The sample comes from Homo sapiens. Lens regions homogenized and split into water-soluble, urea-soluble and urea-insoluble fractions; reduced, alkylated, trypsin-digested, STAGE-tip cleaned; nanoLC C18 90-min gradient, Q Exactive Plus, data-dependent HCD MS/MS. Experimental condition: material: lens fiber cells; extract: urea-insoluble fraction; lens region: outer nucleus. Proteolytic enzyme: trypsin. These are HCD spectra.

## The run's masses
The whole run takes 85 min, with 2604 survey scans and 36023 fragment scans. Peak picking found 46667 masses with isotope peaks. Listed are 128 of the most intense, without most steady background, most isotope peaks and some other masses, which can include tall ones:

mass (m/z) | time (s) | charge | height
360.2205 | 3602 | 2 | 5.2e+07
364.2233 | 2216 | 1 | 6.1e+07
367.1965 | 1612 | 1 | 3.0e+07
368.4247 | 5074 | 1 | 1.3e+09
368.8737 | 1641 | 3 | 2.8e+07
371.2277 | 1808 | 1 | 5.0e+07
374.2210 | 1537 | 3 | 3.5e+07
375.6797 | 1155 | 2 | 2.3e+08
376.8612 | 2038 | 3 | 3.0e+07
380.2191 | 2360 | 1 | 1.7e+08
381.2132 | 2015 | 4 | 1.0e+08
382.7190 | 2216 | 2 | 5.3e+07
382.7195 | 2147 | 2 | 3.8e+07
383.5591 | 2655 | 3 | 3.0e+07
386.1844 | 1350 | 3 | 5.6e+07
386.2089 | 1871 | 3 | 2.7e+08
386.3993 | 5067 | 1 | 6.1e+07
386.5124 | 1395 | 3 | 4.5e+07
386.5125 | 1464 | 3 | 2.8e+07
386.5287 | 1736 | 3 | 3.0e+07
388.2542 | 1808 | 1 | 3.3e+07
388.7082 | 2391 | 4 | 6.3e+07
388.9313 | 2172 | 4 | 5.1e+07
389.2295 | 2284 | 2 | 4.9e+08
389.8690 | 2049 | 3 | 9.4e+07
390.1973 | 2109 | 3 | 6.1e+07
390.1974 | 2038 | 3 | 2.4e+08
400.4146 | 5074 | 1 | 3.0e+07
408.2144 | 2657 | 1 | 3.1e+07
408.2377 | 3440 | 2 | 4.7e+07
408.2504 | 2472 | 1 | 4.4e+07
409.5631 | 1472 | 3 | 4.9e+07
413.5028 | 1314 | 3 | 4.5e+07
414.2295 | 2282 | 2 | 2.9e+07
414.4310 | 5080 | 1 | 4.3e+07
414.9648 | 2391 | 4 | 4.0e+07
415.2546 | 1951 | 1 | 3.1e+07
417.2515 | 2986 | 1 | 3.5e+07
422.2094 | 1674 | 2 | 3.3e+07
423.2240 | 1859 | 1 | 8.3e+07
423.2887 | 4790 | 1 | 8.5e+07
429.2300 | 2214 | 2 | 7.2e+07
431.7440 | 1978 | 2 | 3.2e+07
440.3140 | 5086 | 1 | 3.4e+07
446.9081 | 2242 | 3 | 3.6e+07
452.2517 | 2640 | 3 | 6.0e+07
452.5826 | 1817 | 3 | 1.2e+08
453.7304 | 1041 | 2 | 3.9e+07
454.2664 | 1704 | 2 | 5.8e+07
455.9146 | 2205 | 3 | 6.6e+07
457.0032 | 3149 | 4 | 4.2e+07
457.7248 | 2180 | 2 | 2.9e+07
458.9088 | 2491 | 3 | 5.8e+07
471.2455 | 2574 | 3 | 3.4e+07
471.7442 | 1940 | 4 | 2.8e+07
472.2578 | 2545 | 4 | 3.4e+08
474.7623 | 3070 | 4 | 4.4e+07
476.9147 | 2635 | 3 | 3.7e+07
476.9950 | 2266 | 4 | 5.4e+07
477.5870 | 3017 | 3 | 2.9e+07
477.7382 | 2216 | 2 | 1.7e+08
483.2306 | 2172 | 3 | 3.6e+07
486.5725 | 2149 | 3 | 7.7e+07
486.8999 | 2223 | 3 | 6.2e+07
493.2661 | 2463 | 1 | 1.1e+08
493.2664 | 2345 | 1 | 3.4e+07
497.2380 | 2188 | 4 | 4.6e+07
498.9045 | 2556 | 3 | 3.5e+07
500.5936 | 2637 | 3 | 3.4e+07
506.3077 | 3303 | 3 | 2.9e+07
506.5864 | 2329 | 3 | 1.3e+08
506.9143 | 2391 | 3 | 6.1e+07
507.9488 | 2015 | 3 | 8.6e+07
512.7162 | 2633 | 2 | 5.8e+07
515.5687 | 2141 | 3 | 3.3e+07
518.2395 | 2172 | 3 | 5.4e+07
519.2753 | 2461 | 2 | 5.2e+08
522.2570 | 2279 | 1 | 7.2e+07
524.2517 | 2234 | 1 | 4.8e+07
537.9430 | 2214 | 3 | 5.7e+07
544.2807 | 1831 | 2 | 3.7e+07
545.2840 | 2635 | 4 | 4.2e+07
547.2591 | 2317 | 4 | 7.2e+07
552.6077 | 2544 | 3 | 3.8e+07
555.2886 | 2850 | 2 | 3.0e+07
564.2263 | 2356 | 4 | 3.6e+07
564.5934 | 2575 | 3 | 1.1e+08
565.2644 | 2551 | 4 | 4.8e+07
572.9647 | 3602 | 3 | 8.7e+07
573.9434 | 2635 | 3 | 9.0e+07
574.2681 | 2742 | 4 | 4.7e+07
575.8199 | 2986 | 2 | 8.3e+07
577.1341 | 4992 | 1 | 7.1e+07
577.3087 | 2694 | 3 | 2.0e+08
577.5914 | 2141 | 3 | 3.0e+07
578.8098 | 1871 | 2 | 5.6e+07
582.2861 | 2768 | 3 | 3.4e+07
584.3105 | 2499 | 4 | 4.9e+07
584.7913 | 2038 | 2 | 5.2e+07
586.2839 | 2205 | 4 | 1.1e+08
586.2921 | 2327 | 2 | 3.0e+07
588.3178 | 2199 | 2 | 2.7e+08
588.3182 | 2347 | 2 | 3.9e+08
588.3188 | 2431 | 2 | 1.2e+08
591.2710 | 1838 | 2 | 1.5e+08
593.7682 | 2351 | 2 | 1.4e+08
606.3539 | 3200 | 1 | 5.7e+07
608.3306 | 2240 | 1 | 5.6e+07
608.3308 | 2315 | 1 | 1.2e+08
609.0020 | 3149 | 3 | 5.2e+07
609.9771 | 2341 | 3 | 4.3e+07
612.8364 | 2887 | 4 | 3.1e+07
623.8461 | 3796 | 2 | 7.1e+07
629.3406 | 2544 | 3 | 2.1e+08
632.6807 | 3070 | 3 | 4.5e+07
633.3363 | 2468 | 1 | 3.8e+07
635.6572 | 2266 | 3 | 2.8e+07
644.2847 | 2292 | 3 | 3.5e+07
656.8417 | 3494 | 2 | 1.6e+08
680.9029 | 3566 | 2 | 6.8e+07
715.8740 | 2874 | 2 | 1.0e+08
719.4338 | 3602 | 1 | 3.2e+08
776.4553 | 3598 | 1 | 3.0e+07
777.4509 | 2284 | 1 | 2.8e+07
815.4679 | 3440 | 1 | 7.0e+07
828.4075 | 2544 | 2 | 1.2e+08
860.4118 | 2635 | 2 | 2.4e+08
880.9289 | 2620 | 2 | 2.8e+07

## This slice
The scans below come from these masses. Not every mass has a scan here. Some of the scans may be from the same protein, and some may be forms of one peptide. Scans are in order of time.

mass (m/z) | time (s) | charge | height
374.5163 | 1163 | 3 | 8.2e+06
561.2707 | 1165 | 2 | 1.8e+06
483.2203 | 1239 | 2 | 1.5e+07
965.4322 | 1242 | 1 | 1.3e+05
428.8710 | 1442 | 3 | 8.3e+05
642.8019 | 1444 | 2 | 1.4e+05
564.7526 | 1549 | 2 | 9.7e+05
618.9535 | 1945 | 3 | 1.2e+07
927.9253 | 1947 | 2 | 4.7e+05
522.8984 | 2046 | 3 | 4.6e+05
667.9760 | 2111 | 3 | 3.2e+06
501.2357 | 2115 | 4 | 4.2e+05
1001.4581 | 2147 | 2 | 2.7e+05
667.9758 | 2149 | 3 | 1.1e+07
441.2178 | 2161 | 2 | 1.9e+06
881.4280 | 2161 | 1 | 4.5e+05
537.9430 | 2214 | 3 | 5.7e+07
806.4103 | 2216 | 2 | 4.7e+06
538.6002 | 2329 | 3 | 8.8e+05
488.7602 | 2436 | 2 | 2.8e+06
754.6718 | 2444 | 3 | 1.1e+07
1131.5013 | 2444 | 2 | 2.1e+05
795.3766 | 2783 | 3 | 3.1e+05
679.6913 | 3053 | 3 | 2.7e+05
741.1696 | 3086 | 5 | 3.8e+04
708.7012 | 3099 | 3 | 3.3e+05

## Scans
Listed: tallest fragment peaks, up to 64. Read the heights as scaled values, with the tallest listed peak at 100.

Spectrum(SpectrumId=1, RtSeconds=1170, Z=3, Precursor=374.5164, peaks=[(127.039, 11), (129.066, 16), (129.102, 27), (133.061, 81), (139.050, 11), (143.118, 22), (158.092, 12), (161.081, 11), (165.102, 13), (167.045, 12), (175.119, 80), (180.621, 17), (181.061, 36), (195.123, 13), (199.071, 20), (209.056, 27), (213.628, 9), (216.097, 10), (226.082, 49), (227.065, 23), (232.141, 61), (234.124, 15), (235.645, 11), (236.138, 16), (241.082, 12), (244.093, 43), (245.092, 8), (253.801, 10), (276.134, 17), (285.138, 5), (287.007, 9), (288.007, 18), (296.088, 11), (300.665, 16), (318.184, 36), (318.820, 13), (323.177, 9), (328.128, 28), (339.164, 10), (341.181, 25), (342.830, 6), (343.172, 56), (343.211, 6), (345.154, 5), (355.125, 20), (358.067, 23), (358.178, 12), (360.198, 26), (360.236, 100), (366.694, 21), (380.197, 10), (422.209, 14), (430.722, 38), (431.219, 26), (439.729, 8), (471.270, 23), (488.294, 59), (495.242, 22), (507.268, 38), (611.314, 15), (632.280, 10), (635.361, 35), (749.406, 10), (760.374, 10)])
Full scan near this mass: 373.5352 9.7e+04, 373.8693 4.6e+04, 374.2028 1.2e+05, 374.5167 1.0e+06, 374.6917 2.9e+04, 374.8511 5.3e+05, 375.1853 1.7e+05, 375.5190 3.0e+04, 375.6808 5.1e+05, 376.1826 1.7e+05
Peak identities:
- 158.092: y1-NH3
- 175.119: y1
- 180.621: y3(2+)
- 216.097: a2
- 226.082: b2-H2O
- 227.065: b2-NH3
- 236.138: y4-NH3(2+)
- 244.093: b2
- 276.134: int FQ
- 318.184: y5(2+)
- 343.211: y3-NH3
- 355.125: b3-H2O
- 360.236: y3
- 366.694: y6-NH3(2+)
- 430.722: y7-H2O(2+)
- 431.219: y7-NH3(2+)
- 439.729: y7(2+)
- 471.270: y4-NH3
- 488.294: y4
- 495.242: y8-NH3(2+)
- 635.361: y5
- 749.406: y6
Candidate: DQENFQGKR
How sure: firm

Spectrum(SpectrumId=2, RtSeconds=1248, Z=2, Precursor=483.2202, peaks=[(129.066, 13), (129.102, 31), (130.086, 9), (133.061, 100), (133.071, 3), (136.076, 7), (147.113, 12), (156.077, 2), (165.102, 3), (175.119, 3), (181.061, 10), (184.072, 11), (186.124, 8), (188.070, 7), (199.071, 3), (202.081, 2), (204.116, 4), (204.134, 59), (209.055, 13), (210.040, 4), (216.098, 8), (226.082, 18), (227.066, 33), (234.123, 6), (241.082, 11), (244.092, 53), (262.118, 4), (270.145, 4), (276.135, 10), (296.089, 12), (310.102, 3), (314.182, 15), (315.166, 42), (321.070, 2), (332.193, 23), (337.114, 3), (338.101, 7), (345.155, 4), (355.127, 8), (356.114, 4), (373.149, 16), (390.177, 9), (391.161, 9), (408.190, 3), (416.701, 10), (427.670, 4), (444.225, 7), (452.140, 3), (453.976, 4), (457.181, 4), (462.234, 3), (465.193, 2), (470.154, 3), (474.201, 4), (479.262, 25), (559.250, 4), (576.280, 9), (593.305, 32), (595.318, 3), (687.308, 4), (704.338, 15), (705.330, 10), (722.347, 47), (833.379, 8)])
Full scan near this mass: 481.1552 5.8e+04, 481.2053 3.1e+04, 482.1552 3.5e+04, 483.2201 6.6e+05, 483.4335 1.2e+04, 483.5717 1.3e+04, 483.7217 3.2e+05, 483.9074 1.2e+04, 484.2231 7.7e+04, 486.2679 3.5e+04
Against scan 1, this peptide measures about 156.10 Da lighter. The peaks in common include that scan's b2. Shifted by that mass: scan 1's y3 to 204.134 (y2 here), y4 to 332.193 (y3 here), y5 to 479.262 (y4 here), y6 to 593.305 (y5 here).
Peak identities:
- 129.102: y1-H2O
- 130.086: y1-NH3
- 147.113: y1
- 186.124: y2-H2O
- 204.134: y2
- 216.098: a2
- 226.082: b2-H2O
- 227.066: b2-NH3
- 234.123: int NF-CO
- 244.092: b2
- 262.118: int NF
- 276.135: int FQ
- 314.182: y3-H2O
- 315.166: y3-NH3
- 332.193: y3
- 355.127: b3-H2O
- 373.149: int ENF-H2O
- 390.177: int NFQ
- 391.161: int ENF
- 416.701: y7-H2O(2+)
- 462.234: y4-NH3
- 470.154: b4-NH3
- 479.262: y4
- 576.280: y5-NH3
- 593.305: y5
- 704.338: y6-H2O
- 722.347: y6
- 833.379: y7-NH3
Candidate: DQENFQGK
How sure: firm

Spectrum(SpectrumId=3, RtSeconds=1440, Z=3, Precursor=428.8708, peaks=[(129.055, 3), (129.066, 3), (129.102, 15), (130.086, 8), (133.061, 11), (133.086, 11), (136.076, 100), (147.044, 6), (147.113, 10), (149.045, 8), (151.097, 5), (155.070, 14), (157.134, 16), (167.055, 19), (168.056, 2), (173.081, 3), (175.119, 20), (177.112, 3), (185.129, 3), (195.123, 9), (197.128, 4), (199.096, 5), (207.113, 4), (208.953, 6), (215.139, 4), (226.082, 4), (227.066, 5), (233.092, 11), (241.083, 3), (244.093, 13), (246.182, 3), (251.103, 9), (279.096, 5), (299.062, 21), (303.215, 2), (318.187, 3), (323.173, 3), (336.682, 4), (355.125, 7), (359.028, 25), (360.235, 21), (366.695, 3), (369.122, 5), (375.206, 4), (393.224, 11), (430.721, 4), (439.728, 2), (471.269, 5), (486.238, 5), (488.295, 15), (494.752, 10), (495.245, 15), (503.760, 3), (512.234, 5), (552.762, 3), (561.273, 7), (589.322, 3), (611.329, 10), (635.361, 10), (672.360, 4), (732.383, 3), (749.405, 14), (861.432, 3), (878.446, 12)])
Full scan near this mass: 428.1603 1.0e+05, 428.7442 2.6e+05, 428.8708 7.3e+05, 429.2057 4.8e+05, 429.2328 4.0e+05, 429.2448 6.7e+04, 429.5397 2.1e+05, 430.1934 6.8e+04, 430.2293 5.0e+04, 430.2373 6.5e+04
Against scan 1, this peptide measures about 163.06 Da heavier. The peaks in common include scan 1's y1, y3, y4, y5, y5(2+), y6 and y7(2+).
Peak identities:
- 136.076: imm. Y
- 175.119: y1
- 244.093: int DQ
- 251.103: a2
- 279.096: b2
- 303.215: y2
- 318.187: y5(2+)
- 360.235: y3
- 366.695: y6-NH3(2+)
- 375.206: y6(2+)
- 430.721: y7-H2O(2+)
- 439.728: y7(2+)
- 471.269: y4-NH3
- 488.295: y4
- 494.752: y8-H2O(2+)
- 495.245: y8-NH3(2+)
- 503.760: y8(2+)
- 552.762: y9-NH3(2+)
- 561.273: y9(2+)
- 635.361: y5
- 732.383: y6-NH3
- 749.405: y6
- 861.432: y7-NH3
- 878.446: y7
Candidate: YDQENFQGKR
How sure: firm

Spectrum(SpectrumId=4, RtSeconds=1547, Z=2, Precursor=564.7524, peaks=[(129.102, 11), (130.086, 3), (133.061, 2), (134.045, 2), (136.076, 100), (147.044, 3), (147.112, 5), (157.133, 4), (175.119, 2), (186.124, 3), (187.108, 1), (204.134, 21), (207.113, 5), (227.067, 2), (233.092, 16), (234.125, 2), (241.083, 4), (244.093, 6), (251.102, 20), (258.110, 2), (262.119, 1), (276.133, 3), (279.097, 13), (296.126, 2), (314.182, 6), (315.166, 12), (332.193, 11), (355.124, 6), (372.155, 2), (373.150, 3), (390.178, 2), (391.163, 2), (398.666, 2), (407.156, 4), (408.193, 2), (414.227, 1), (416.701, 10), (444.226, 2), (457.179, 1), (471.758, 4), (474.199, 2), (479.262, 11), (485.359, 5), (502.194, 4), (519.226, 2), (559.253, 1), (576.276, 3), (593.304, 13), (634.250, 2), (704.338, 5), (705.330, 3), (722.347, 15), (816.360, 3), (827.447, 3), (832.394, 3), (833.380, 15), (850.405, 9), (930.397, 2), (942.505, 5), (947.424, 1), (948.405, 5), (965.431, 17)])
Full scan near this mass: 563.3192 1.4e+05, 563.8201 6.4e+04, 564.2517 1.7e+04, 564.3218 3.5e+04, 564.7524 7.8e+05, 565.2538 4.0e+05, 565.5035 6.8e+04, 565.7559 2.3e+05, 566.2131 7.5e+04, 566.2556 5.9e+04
Against scan 3, the neutral mass is about 156.10 Da lighter. Recurring here: that scan's b2. Shifted by that mass: scan 3's y2 to 147.112 (y1 here), y3 to 204.134 (y2 here), y4 to 332.193 (y3 here), y5 to 479.262 (y4 here), y6 to 593.304 (y5 here).
Peak identities:
- 129.102: y1-H2O
- 130.086: y1-NH3
- 136.076: imm. Y
- 147.112: y1
- 186.124: y2-H2O
- 187.108: y2-NH3
- 204.134: y2
- 234.125: int NF-CO
- 244.093: int DQ
- 251.102: a2
- 258.110: int QE
- 262.119: int NF
- 276.133: int FQ
- 279.097: b2
- 314.182: y3-H2O
- 315.166: y3-NH3
- 332.193: y3
- 373.150: int ENF-H2O
- 390.178: int NFQ
- 391.163: int ENF
- 407.156: b3
- 416.701: y7-H2O(2+)
- 479.262: y4
- 576.276: y5-NH3
- 593.304: y5
- 704.338: y6-H2O
- 722.347: y6
- 832.394: y7-H2O
- 833.380: y7-NH3
- 850.405: y7
- 947.424: y8-H2O
- 948.405: y8-NH3
- 965.431: y8
Candidate: YDQENFQGK
How sure: firm

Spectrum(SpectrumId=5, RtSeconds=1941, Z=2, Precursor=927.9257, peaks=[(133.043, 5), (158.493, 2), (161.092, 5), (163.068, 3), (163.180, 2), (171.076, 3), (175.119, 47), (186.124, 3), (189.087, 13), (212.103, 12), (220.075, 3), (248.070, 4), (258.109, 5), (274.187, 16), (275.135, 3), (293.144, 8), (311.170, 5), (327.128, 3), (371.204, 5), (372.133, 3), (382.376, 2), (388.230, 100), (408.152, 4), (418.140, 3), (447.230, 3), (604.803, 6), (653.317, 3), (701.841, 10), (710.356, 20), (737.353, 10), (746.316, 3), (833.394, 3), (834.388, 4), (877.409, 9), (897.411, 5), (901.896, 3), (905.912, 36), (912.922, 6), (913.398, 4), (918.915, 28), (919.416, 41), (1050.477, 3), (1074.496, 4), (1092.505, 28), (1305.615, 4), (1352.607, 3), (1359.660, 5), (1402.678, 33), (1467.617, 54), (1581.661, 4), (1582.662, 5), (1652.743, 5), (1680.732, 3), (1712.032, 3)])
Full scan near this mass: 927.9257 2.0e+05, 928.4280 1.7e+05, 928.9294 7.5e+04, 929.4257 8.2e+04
Peak identities:
- 133.043: imm. C(cam)
- 161.092: a2
- 171.076: b2-H2O
- 175.119: y1
- 189.087: b2
- 212.103: int PN
- 220.075: int SC[Carbamidomethyl]-CO
- 248.070: int SC[Carbamidomethyl]
- 258.109: b3-H2O
- 274.187: y2
- 311.170: int PNV
- 371.204: y3-NH3
- 372.133: int C[Carbamidomethyl]PN
- 388.230: y3
- 418.140: b4-H2O
- 604.803: y10(2+)
- 653.317: y11-NH3(2+)
- 701.841: y12-NH3(2+)
- 710.356: y12(2+)
- 737.353: y6
- 746.316: b7
- 877.409: y15(2+)
- 918.915: p-H2O(2+)
- 919.416: p-NH3(2+)
- 1092.505: y9-NH3
- 1305.615: y11-NH3
- 1352.607: b12
- 1402.678: y12-NH3
- 1467.617: b13
- 1581.661: b14
- 1582.662: b14 iso1
- 1652.743: a15
- 1680.732: b15
Candidate: TSSC[Carbamidomethyl]PNVSERSFDNVR
How sure: firm

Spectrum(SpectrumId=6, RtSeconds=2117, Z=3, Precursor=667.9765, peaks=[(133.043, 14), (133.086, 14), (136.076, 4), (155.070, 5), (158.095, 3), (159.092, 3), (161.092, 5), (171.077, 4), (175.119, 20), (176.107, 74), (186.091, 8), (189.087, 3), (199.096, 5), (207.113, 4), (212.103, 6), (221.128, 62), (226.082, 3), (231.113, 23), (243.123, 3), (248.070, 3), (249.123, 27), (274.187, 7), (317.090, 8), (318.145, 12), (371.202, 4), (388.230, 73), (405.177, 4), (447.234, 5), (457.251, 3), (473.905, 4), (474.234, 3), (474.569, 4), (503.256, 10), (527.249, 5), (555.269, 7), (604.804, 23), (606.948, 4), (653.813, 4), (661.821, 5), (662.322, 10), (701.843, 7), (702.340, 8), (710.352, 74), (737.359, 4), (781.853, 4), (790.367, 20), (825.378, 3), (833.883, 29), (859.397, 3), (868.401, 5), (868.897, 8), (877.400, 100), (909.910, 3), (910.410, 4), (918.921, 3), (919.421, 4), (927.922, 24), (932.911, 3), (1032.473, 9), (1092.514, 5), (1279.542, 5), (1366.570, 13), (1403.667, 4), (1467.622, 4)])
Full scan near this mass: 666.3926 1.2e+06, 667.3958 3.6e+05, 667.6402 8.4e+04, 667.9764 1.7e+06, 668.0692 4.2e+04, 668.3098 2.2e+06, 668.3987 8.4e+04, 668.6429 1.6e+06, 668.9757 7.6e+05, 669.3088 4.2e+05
Compared with scan 5, this peptide measures about 147.07 Da heavier. Recurring here: that scan's y1, y2, y3, y6, y10(2+), y12(2+) and y15(2+).
Peak identities:
- 133.043: imm. C(cam)
- 158.095: y1-NH3
- 161.092: int TS-CO
- 171.077: int TS-H2O
- 175.119: y1
- 189.087: int TS
- 212.103: int PN
- 221.128: a2
- 231.113: b2-H2O
- 243.123: y4-H2O(2+)
- 248.070: int SC[Carbamidomethyl]
- 249.123: b2
- 274.187: y2
- 318.145: b3-H2O
- 371.202: y3-NH3
- 388.230: y3
- 405.177: b4-H2O
- 447.234: y7(2+)
- 503.256: y4
- 527.249: int PNVSE
- 555.269: y9(2+)
- 604.804: y10(2+)
- 661.821: y11(2+)
- 701.843: y12-NH3(2+)
- 702.340: y12-NH3(2+) iso1
- 710.352: y12(2+)
- 737.359: y6
- 781.853: y13-NH3(2+)
- 790.367: y13(2+)
- 833.883: y14(2+)
- 868.401: y15-H2O(2+)
- 868.897: y15-H2O(2+) iso1
- 877.400: y15(2+)
- 918.921: y16-H2O(2+)
- 919.421: y16-H2O(2+) iso1
- 927.922: y16(2+)
- 1092.514: y9-NH3
Candidate: FTSSC[Carbamidomethyl]PNVSERSFDNVR
How sure: firm

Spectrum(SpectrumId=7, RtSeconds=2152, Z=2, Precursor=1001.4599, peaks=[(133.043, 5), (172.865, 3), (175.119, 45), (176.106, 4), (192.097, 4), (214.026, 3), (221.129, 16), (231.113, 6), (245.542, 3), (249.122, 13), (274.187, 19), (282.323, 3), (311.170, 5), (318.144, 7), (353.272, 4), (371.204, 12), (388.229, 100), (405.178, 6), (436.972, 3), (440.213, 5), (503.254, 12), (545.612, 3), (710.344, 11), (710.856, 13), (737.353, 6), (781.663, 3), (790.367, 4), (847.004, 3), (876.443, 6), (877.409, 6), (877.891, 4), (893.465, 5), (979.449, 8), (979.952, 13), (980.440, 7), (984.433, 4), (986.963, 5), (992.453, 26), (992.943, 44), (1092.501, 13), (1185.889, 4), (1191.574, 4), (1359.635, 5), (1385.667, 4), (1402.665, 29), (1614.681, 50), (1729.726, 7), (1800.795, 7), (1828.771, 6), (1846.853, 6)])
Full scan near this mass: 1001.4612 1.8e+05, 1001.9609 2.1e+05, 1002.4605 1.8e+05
Same neutral mass as scan 6, at another charge. The peaks in common include scan 6's y1, y2, y3, y4, y6, y12(2+), y13(2+) and y15(2+).
Peak identities:
- 133.043: imm. C(cam)
- 175.119: y1
- 221.129: a2
- 231.113: b2-H2O
- 249.122: b2
- 274.187: y2
- 311.170: int PNV
- 318.144: b3-H2O
- 371.204: y3-NH3
- 388.229: y3
- 405.178: b4-H2O
- 503.254: y4
- 710.344: y12(2+)
- 737.353: y6
- 790.367: y13(2+)
- 876.443: y7-NH3
- 877.409: y15(2+)
- 893.465: y7
- 992.453: p-H2O(2+)
- 992.943: p-NH3(2+)
- 1092.501: y9-NH3
- 1191.574: y10-NH3
- 1402.665: y12-NH3
- 1614.681: b14
Candidate: FTSSC[Carbamidomethyl]PNVSERSFDNVR
How sure: firm

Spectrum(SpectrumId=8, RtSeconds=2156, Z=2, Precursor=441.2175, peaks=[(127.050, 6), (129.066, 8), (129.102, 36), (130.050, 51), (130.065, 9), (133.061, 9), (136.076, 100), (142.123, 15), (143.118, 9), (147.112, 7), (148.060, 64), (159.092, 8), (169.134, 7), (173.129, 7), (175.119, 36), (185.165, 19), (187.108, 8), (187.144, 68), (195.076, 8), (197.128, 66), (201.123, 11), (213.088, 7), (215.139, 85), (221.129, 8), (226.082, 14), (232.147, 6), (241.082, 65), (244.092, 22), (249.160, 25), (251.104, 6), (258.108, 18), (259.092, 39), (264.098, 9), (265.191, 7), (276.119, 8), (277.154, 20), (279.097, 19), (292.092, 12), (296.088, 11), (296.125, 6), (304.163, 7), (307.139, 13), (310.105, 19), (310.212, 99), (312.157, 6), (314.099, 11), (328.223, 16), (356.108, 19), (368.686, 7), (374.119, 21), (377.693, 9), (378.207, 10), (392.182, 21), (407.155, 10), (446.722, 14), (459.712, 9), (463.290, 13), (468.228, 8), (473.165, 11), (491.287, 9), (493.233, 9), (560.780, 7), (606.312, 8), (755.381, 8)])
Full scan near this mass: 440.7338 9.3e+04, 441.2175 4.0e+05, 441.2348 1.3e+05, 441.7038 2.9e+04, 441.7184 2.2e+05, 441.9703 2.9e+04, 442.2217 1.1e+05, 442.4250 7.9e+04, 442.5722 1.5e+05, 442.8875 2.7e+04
Peak identities:
- 130.050: y1-H2O
- 136.076: imm. Y
- 148.060: y1
- 187.144: a2
- 197.128: b2-H2O
- 215.139: b2
- 244.092: int DQ
- 249.160: int IY-CO
- 251.104: int YD-CO
- 258.108: y2-H2O
- 259.092: y2-NH3
- 276.119: y2
- 277.154: int IY
- 279.097: int YD
- 310.212: b3-H2O
- 328.223: b3
- 374.119: y3-NH3
- 392.182: int IYD
- 407.155: int YDQ
- 463.290: a4
- 491.287: b4
- 493.233: int TIYD
- 606.312: b5
Candidate: ITIYDQE
How sure: good

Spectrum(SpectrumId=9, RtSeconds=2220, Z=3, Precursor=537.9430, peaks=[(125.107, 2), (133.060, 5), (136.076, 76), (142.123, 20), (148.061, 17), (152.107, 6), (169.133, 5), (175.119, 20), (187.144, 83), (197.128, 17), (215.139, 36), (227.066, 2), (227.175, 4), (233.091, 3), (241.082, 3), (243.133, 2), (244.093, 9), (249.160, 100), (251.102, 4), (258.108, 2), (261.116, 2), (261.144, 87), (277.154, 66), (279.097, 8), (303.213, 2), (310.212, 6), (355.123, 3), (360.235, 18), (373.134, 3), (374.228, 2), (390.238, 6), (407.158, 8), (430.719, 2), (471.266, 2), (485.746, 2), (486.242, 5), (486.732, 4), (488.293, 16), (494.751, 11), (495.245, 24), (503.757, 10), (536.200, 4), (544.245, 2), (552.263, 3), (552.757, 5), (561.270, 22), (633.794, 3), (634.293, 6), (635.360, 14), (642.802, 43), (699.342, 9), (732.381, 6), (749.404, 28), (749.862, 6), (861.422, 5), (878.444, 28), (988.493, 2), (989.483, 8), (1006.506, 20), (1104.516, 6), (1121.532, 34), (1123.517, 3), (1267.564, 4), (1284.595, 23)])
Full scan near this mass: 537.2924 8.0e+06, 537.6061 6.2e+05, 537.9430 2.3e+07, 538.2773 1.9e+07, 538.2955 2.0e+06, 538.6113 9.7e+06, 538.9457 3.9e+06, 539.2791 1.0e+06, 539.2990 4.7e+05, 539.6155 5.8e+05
Against scan 3, the neutral mass is about 327.22 Da heavier. The peaks in common include scan 3's y2, y3, y4, y5, y6, y7, y8(2+) and y9(2+).
Peak identities:
- 136.076: imm. Y
- 175.119: y1
- 187.144: a2
- 197.128: b2-H2O
- 215.139: b2
- 244.093: int DQ
- 249.160: int IY-CO
- 251.102: int YD-CO
- 258.108: int QE
- 277.154: int IY
- 279.097: int YD
- 303.213: y2
- 310.212: b3-H2O
- 355.123: int DQE-H2O
- 360.235: y3
- 373.134: int DQE
- 407.158: int YDQ
- 430.719: y7-H2O(2+)
- 471.266: y4-NH3
- 488.293: y4
- 494.751: y8-H2O(2+)
- 495.245: y8-NH3(2+)
- 503.757: y8(2+)
- 536.200: int YDQE
- 552.263: y9-H2O(2+)
- 552.757: y9-NH3(2+)
- 561.270: y9(2+)
- 633.794: y10-H2O(2+)
- 634.293: y10-NH3(2+)
- 635.360: y5
- 642.802: y10(2+)
- 699.342: y11(2+)
- 732.381: y6-NH3
- 749.404: y6
- 749.862: y12(2+)
- 861.422: y7-NH3
- 878.444: y7
- 988.493: y8-H2O
- 989.483: y8-NH3
- 1006.506: y8
- 1121.532: y9
- 1267.564: y10-NH3
- 1284.595: y10
Candidate: ITIYDQENFQGKR
How sure: firm

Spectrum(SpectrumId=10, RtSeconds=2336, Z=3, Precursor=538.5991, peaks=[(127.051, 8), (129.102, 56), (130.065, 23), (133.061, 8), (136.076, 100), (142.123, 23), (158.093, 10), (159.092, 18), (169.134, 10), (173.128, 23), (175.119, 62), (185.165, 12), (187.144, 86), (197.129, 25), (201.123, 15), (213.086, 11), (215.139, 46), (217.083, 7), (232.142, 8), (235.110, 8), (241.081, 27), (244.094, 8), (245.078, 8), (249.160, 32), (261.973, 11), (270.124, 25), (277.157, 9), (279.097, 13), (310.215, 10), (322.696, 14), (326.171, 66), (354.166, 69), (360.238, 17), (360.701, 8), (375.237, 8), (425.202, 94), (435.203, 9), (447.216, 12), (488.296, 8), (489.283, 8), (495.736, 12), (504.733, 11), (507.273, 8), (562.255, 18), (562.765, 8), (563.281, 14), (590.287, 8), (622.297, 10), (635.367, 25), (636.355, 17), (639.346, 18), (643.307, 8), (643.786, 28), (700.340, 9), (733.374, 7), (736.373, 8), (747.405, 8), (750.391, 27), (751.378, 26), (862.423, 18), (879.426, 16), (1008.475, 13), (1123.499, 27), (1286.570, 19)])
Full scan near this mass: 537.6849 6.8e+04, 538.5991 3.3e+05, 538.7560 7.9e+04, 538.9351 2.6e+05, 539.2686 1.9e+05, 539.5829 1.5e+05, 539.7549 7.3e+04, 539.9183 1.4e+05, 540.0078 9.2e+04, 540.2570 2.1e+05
Relative to scan 9, this peptide measures about 1.97 Da heavier. Shared peaks include scan 9's b2, y1, y3, y4 and y5. Moved by the same mass, divided by the ion's charge: that scan's y8 to 1008.475, y8(2+) to 504.733, y9 to 1123.499, y9(2+) to 562.255, y10 to 1286.570.
Peak identities:
- 136.076: imm. Y
- 158.093: y1-NH3
- 175.119: y1
- 187.144: a2
- 197.129: b2-H2O
- 215.139: b2
- 217.083: int DQ[Deamidated]-CO
- 245.078: int DQ[Deamidated]
- 249.160: int IY-CO
- 277.157: int IY
- 279.097: int YD
- 310.215: b3-H2O
- 360.238: y3
- 488.296: y4
- 495.736: y8-H2O(2+)
- 504.733: y8(2+)
- 562.255: y9(2+)
- 635.367: y5
- 643.786: y10(2+)
- 700.340: y11(2+)
- 733.374: y6-NH3
- 750.391: y6
- 879.426: y7
- 1008.475: y8
- 1123.499: y9
- 1286.570: y10
Candidate: ITIYDQ[Deamidated]EN[Deamidated]FQGKR
How sure: fair
Runners-up: ITIYDQ[Deamidated]ENFQ[Deamidated]GKR [speculative]

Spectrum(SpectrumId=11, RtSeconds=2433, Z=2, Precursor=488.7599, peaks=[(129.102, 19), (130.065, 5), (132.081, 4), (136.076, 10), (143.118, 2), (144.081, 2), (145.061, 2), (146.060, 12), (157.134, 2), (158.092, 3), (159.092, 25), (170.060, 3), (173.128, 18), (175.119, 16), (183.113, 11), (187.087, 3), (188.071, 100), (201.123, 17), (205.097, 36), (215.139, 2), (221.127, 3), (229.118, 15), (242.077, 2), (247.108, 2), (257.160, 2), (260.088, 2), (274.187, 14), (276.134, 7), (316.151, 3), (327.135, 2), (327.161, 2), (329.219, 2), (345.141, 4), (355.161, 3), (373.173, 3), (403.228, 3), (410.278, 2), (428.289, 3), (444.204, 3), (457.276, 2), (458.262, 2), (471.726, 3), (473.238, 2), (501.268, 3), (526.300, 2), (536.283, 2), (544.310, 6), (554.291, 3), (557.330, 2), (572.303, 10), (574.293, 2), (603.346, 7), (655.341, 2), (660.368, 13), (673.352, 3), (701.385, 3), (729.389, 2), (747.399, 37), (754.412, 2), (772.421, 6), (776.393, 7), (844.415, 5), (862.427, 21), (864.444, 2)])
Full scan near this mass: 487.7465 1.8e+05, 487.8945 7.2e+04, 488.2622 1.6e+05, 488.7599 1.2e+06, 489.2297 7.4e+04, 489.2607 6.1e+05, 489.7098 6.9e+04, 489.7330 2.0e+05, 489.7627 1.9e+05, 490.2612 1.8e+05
Peak identities:
- 159.092: imm. W
- 173.128: a2
- 183.113: b2-H2O
- 187.087: y1-H2O
- 201.123: b2
- 205.097: y1
- 276.134: y2
- 316.151: int VES
- 329.219: b3
- 345.141: int ESGA
- 373.173: int VESG
- 410.278: b4-H2O
- 428.289: b4
- 557.330: b5
- 701.385: b7
- 754.412: b8-H2O
- 772.421: b8
- 776.393: y7
Candidate: SLKVESGAW
How sure: firm

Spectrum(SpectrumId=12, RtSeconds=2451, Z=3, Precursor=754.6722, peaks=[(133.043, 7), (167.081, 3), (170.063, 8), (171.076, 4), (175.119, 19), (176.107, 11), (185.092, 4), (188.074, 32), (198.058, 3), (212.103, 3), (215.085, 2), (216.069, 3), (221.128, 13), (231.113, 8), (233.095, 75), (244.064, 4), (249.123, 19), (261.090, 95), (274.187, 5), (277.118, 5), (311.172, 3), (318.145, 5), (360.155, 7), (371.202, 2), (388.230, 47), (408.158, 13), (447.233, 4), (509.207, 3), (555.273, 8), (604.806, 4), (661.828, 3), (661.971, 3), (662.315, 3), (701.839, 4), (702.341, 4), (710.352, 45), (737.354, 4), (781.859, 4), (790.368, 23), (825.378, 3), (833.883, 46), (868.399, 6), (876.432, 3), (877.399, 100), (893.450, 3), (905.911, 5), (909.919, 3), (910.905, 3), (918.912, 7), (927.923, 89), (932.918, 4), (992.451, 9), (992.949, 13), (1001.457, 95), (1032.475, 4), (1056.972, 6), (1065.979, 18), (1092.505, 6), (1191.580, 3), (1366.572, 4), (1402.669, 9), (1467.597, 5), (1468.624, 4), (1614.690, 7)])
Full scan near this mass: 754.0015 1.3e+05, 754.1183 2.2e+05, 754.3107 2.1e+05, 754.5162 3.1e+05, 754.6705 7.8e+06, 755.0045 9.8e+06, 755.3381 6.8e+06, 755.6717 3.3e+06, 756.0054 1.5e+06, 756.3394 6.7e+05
Compared with scan 6, the neutral mass is about 260.09 Da heavier. The peaks in common include that scan's y9(2+), y10(2+), y11(2+), y12(2+), y13(2+), y14(2+), y15(2+) and y16(2+). Shifted by that mass: scan 6's b2 to 509.207 (b4 here).
Peak identities:
- 133.043: imm. C(cam)
- 175.119: y1
- 212.103: int PN
- 221.128: int FT-CO
- 231.113: int FT-H2O
- 233.095: a2
- 249.123: int FT
- 261.090: b2
- 274.187: y2
- 277.118: int EF
- 311.172: int PNV
- 371.202: y3-NH3
- 388.230: y3
- 408.158: b3
- 447.233: y7(2+)
- 509.207: b4
- 555.273: y9(2+)
- 604.806: y10(2+)
- 661.828: y11(2+)
- 701.839: y12-NH3(2+)
- 702.341: y12-NH3(2+) iso1
- 710.352: y12(2+)
- 737.354: y6
- 781.859: y13-NH3(2+)
- 790.368: y13(2+)
- 825.378: y14-NH3(2+)
- 833.883: y14(2+)
- 868.399: y15-H2O(2+)
- 876.432: y7-NH3
- 877.399: y15(2+)
- 893.450: y7
- 918.912: y16-H2O(2+)
- 927.923: y16(2+)
- 992.451: y17-H2O(2+)
- 992.949: y17-NH3(2+)
- 1001.457: y17(2+)
- 1056.972: y18-H2O(2+)
- 1065.979: y18(2+)
- 1092.505: y9-NH3
- 1191.580: y10-NH3
- 1402.669: y12-NH3
Candidate: MEFTSSC[Carbamidomethyl]PNVSERSFDNVR
How sure: firm

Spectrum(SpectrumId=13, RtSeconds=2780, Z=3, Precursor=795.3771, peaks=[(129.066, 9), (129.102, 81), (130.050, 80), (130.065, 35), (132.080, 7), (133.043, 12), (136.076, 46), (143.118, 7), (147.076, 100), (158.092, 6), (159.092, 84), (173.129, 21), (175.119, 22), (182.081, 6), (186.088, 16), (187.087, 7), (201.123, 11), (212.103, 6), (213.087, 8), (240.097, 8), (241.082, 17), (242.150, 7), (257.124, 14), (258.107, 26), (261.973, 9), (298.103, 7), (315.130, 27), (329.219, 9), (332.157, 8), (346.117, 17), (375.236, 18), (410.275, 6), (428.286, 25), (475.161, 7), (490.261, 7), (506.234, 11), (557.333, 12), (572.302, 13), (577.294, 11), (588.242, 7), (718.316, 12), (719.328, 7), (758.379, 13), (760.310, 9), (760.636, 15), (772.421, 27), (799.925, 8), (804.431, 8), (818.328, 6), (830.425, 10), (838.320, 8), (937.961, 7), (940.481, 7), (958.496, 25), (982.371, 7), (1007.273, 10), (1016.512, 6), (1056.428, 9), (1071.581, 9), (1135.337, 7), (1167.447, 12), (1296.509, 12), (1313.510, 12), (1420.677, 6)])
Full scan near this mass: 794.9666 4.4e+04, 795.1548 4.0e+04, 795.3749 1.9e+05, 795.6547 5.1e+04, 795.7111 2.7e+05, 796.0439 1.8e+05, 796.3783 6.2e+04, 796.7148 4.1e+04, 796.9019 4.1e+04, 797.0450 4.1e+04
Compared with scan 11, this peptide measures about 1407.60 Da heavier. Recurring here: that scan's b2, b3, b4, b5 and b8.
Peak identities:
- 129.066: y1-H2O
- 130.050: y1-NH3
- 133.043: imm. C(cam)
- 136.076: imm. Y
- 147.076: y1
- 158.092: int GQ-CO
- 159.092: imm. W
- 173.129: a2
- 186.088: int GQ
- 201.123: b2
- 257.124: y2-H2O
- 258.107: y2-NH3
- 315.130: y3-NH3
- 329.219: b3
- 332.157: y3
- 346.117: int C[Carbamidomethyl]GQ
- 410.275: b4-H2O
- 428.286: b4
- 475.161: y4-NH3
- 557.333: b5
- 772.421: b8
- 937.961: b17-H2O(2+)
- 940.481: b9-H2O
- 958.496: b9
- 1071.581: b10
- 1313.510: y11
Candidate: SLKVESGAWIGYEHTSFC[Carbamidomethyl]GQQ
How sure: good

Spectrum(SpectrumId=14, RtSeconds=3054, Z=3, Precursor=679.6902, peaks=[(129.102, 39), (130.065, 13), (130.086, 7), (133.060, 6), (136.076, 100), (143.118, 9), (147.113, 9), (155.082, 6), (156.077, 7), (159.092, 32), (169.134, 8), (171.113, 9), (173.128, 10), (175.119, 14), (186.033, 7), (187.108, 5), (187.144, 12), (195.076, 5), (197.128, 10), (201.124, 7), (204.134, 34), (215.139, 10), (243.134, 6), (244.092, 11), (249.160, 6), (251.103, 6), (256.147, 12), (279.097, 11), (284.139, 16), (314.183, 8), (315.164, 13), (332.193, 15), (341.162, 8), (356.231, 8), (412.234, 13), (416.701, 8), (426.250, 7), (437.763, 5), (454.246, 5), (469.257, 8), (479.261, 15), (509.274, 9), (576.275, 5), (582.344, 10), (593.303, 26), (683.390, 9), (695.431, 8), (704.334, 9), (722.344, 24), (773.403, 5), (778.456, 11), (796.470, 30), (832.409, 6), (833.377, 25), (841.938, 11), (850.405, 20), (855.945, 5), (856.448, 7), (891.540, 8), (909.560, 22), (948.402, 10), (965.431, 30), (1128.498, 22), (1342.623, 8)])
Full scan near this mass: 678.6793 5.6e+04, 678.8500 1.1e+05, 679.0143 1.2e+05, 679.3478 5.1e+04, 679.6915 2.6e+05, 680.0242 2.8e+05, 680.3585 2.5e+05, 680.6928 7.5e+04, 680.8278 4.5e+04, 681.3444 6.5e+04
Compared with scan 4, the neutral mass is about 908.56 Da heavier. Shared peaks include that scan's y1, y2, y3, y4, y5, y6, y7 and y8.
Peak identities:
- 129.102: y1-H2O
- 130.086: y1-NH3
- 136.076: imm. Y
- 143.118: a2
- 147.113: y1
- 155.082: int GP
- 159.092: imm. W
- 171.113: b2
- 187.108: y2-NH3
- 187.144: int IT-CO
- 197.128: int IT-H2O
- 204.134: y2
- 215.139: int IT
- 244.092: int DQ
- 251.103: int YD-CO
- 256.147: int PW-CO
- 279.097: int YD
- 284.139: int PW
- 314.183: y3-H2O
- 315.164: y3-NH3
- 332.193: y3
- 341.162: int GPW
- 412.234: int PWK
- 416.701: y7-H2O(2+)
- 426.250: a4
- 454.246: b4
- 469.257: int GPWK
- 479.261: y4
- 576.275: y5-NH3
- 582.344: b5
- 593.303: y5
- 695.431: b6
- 704.334: y6-H2O
- 722.344: y6
- 778.456: b7-H2O
- 796.470: b7
- 833.377: y7-NH3
- 850.405: y7
- 891.540: b8-H2O
- 909.560: b8
- 948.402: y8-NH3
- 965.431: y8
- 1128.498: y9
- 1342.623: y11
Candidate: LGPWKITIYDQENFQGK
How sure: firm

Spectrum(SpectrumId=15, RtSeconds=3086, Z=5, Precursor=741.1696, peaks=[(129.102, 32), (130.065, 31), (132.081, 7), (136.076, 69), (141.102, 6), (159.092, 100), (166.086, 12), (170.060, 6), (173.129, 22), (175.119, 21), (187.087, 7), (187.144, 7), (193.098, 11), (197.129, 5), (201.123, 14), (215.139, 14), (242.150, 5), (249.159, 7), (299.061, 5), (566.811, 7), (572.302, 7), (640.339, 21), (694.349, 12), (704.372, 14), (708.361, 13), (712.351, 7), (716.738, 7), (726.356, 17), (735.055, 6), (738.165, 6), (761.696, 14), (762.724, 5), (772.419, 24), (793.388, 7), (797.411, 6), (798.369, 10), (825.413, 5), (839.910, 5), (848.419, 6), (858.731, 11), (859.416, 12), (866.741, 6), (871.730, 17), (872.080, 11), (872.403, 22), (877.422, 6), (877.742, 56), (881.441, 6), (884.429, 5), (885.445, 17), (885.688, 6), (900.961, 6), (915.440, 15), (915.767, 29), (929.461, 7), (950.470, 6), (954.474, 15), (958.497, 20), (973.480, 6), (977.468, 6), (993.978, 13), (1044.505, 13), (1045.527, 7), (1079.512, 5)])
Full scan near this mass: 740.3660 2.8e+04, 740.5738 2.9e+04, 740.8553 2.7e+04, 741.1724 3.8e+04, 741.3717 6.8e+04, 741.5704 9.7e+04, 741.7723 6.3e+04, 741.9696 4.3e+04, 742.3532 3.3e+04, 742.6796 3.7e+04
Peak identities:
- 136.076: imm. Y
- 159.092: imm. W
- 173.129: a2
- 175.119: y1
- 201.123: b2
- 566.811: y9(2+)
- 640.339: y10(2+)
- 704.372: y11(2+)
- 772.419: b8
- 858.731: y20(3+)
- 877.742: y21(3+)
- 915.440: y22(3+)
- 915.767: y22(3+) iso1
- 950.470: y15(2+)
- 958.497: b9
- 977.468: y23(3+)
- 993.978: y16(2+)
- 1044.505: y17(2+)
Candidate: SLKVESGAWIGYEH[Carbamidomethyl]TSFC[Carbamidomethyl]GQQFILERGEYPR
How sure: speculative
Runners-up: SLKVESGAWIGYE[Carbamidomethyl]HTSFC[Carbamidomethyl]GQQFILERGEYPR [speculative]

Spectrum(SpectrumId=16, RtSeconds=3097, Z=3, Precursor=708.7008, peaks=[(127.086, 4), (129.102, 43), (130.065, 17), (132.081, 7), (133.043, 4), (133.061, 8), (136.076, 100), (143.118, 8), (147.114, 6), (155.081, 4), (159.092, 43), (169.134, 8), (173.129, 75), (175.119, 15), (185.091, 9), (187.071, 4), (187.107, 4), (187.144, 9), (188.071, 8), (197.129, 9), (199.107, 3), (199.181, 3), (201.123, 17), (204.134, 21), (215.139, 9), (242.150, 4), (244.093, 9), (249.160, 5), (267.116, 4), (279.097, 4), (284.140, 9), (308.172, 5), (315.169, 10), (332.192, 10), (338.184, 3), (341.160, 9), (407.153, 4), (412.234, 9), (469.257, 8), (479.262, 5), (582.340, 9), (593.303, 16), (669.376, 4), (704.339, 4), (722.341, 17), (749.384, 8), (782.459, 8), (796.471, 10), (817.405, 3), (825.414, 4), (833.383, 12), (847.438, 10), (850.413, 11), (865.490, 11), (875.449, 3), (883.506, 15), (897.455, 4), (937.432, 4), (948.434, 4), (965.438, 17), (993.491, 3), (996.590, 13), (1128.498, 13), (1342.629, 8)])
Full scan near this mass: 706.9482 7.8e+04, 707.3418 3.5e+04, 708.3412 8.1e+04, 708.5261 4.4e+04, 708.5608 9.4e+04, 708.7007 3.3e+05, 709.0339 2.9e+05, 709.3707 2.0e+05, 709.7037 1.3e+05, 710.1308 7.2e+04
Relative to scan 14, this peptide measures about 87.03 Da heavier. Recurring here: scan 14's y3, y4, y5, y6, y7, y8, y9 and y11. Shifted by that mass: that scan's b5 to 669.376 (b6 here), b6 to 782.459 (b7 here), b7 to 883.506 (b8 here), b8 to 996.590 (b9 here).
Peak identities:
- 127.086: int GP-CO
- 129.102: y1-H2O
- 136.076: imm. Y
- 147.114: y1
- 155.081: int GP
- 159.092: imm. W
- 173.129: a2
- 187.107: y2-NH3
- 187.144: int IT-CO
- 197.129: int IT-H2O
- 201.123: b2
- 204.134: y2
- 215.139: int IT
- 244.093: int DQ
- 279.097: int YD
- 284.140: int PW
- 315.169: y3-NH3
- 332.192: y3
- 341.160: int GPW
- 412.234: int PWK
- 469.257: int GPWK
- 479.262: y4
- 593.303: y5
- 669.376: b6
- 704.339: y6-H2O
- 722.341: y6
- 782.459: b7
- 833.383: y7-NH3
- 850.413: y7
- 865.490: b8-H2O
- 883.506: b8
- 965.438: y8
- 996.590: b9
- 1128.498: y9
- 1342.629: y11
Candidate: SLGPWKITIYDQENFQGK
How sure: firm

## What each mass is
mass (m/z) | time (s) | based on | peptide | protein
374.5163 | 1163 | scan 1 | DQENFQGKR | CRYBA1
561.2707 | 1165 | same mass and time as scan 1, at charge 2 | DQENFQGKR | CRYBA1
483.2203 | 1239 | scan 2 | DQENFQGK | CRYBA1
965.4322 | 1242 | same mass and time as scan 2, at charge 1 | DQENFQGK | CRYBA1
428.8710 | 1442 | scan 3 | YDQENFQGKR | CRYBA1
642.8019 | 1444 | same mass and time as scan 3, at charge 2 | YDQENFQGKR | CRYBA1
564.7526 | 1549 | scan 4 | YDQENFQGK | CRYBA1
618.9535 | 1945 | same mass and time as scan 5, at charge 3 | TSSC[Carbamidomethyl]PNVSERSFDNVR | CRYBA1
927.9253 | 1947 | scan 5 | TSSC[Carbamidomethyl]PNVSERSFDNVR | CRYBA1
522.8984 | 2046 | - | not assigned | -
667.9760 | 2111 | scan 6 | FTSSC[Carbamidomethyl]PNVSERSFDNVR | CRYBA1
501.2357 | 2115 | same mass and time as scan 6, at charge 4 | FTSSC[Carbamidomethyl]PNVSERSFDNVR | CRYBA1
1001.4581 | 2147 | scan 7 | FTSSC[Carbamidomethyl]PNVSERSFDNVR | CRYBA1
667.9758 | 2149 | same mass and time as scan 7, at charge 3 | FTSSC[Carbamidomethyl]PNVSERSFDNVR | CRYBA1
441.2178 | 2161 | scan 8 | ITIYDQE | CRYBA1
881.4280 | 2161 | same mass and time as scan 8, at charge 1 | ITIYDQE | CRYBA1
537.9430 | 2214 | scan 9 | ITIYDQENFQGKR | CRYBA1
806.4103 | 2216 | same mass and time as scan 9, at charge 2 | ITIYDQENFQGKR | CRYBA1
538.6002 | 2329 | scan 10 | ITIYDQ[Deamidated]EN[Deamidated]FQGKR (site uncertain) | CRYBA1
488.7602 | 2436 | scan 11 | SLKVESGAW | CRYBA1
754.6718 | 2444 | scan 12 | MEFTSSC[Carbamidomethyl]PNVSERSFDNVR | CRYBA1
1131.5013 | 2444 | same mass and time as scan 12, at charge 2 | MEFTSSC[Carbamidomethyl]PNVSERSFDNVR | CRYBA1
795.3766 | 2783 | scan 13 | SLKVESGAWIGYEHTSFC[Carbamidomethyl]GQQ | CRYBA1
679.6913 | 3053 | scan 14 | LGPWKITIYDQENFQGK | CRYBA1
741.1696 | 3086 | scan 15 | SLKVESGAWIGYEH[Carbamidomethyl]TSFC[Carbamidomethyl]GQQFILERGEYPR (only a guess) | CRYBA1, if the peptide is right
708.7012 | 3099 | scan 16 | SLGPWKITIYDQENFQGK | CRYBA1

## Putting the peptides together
- Scans 1, 2, 3, 4, 5, 6, 7, 8, 9, 10, 11, 12, 13, 14 and 16: 13 peptides of Beta-crystallin A3 (CRYBA1, P05813). These scans cover residues 27-85 of its 215 residues. Scan 15 may belong here too.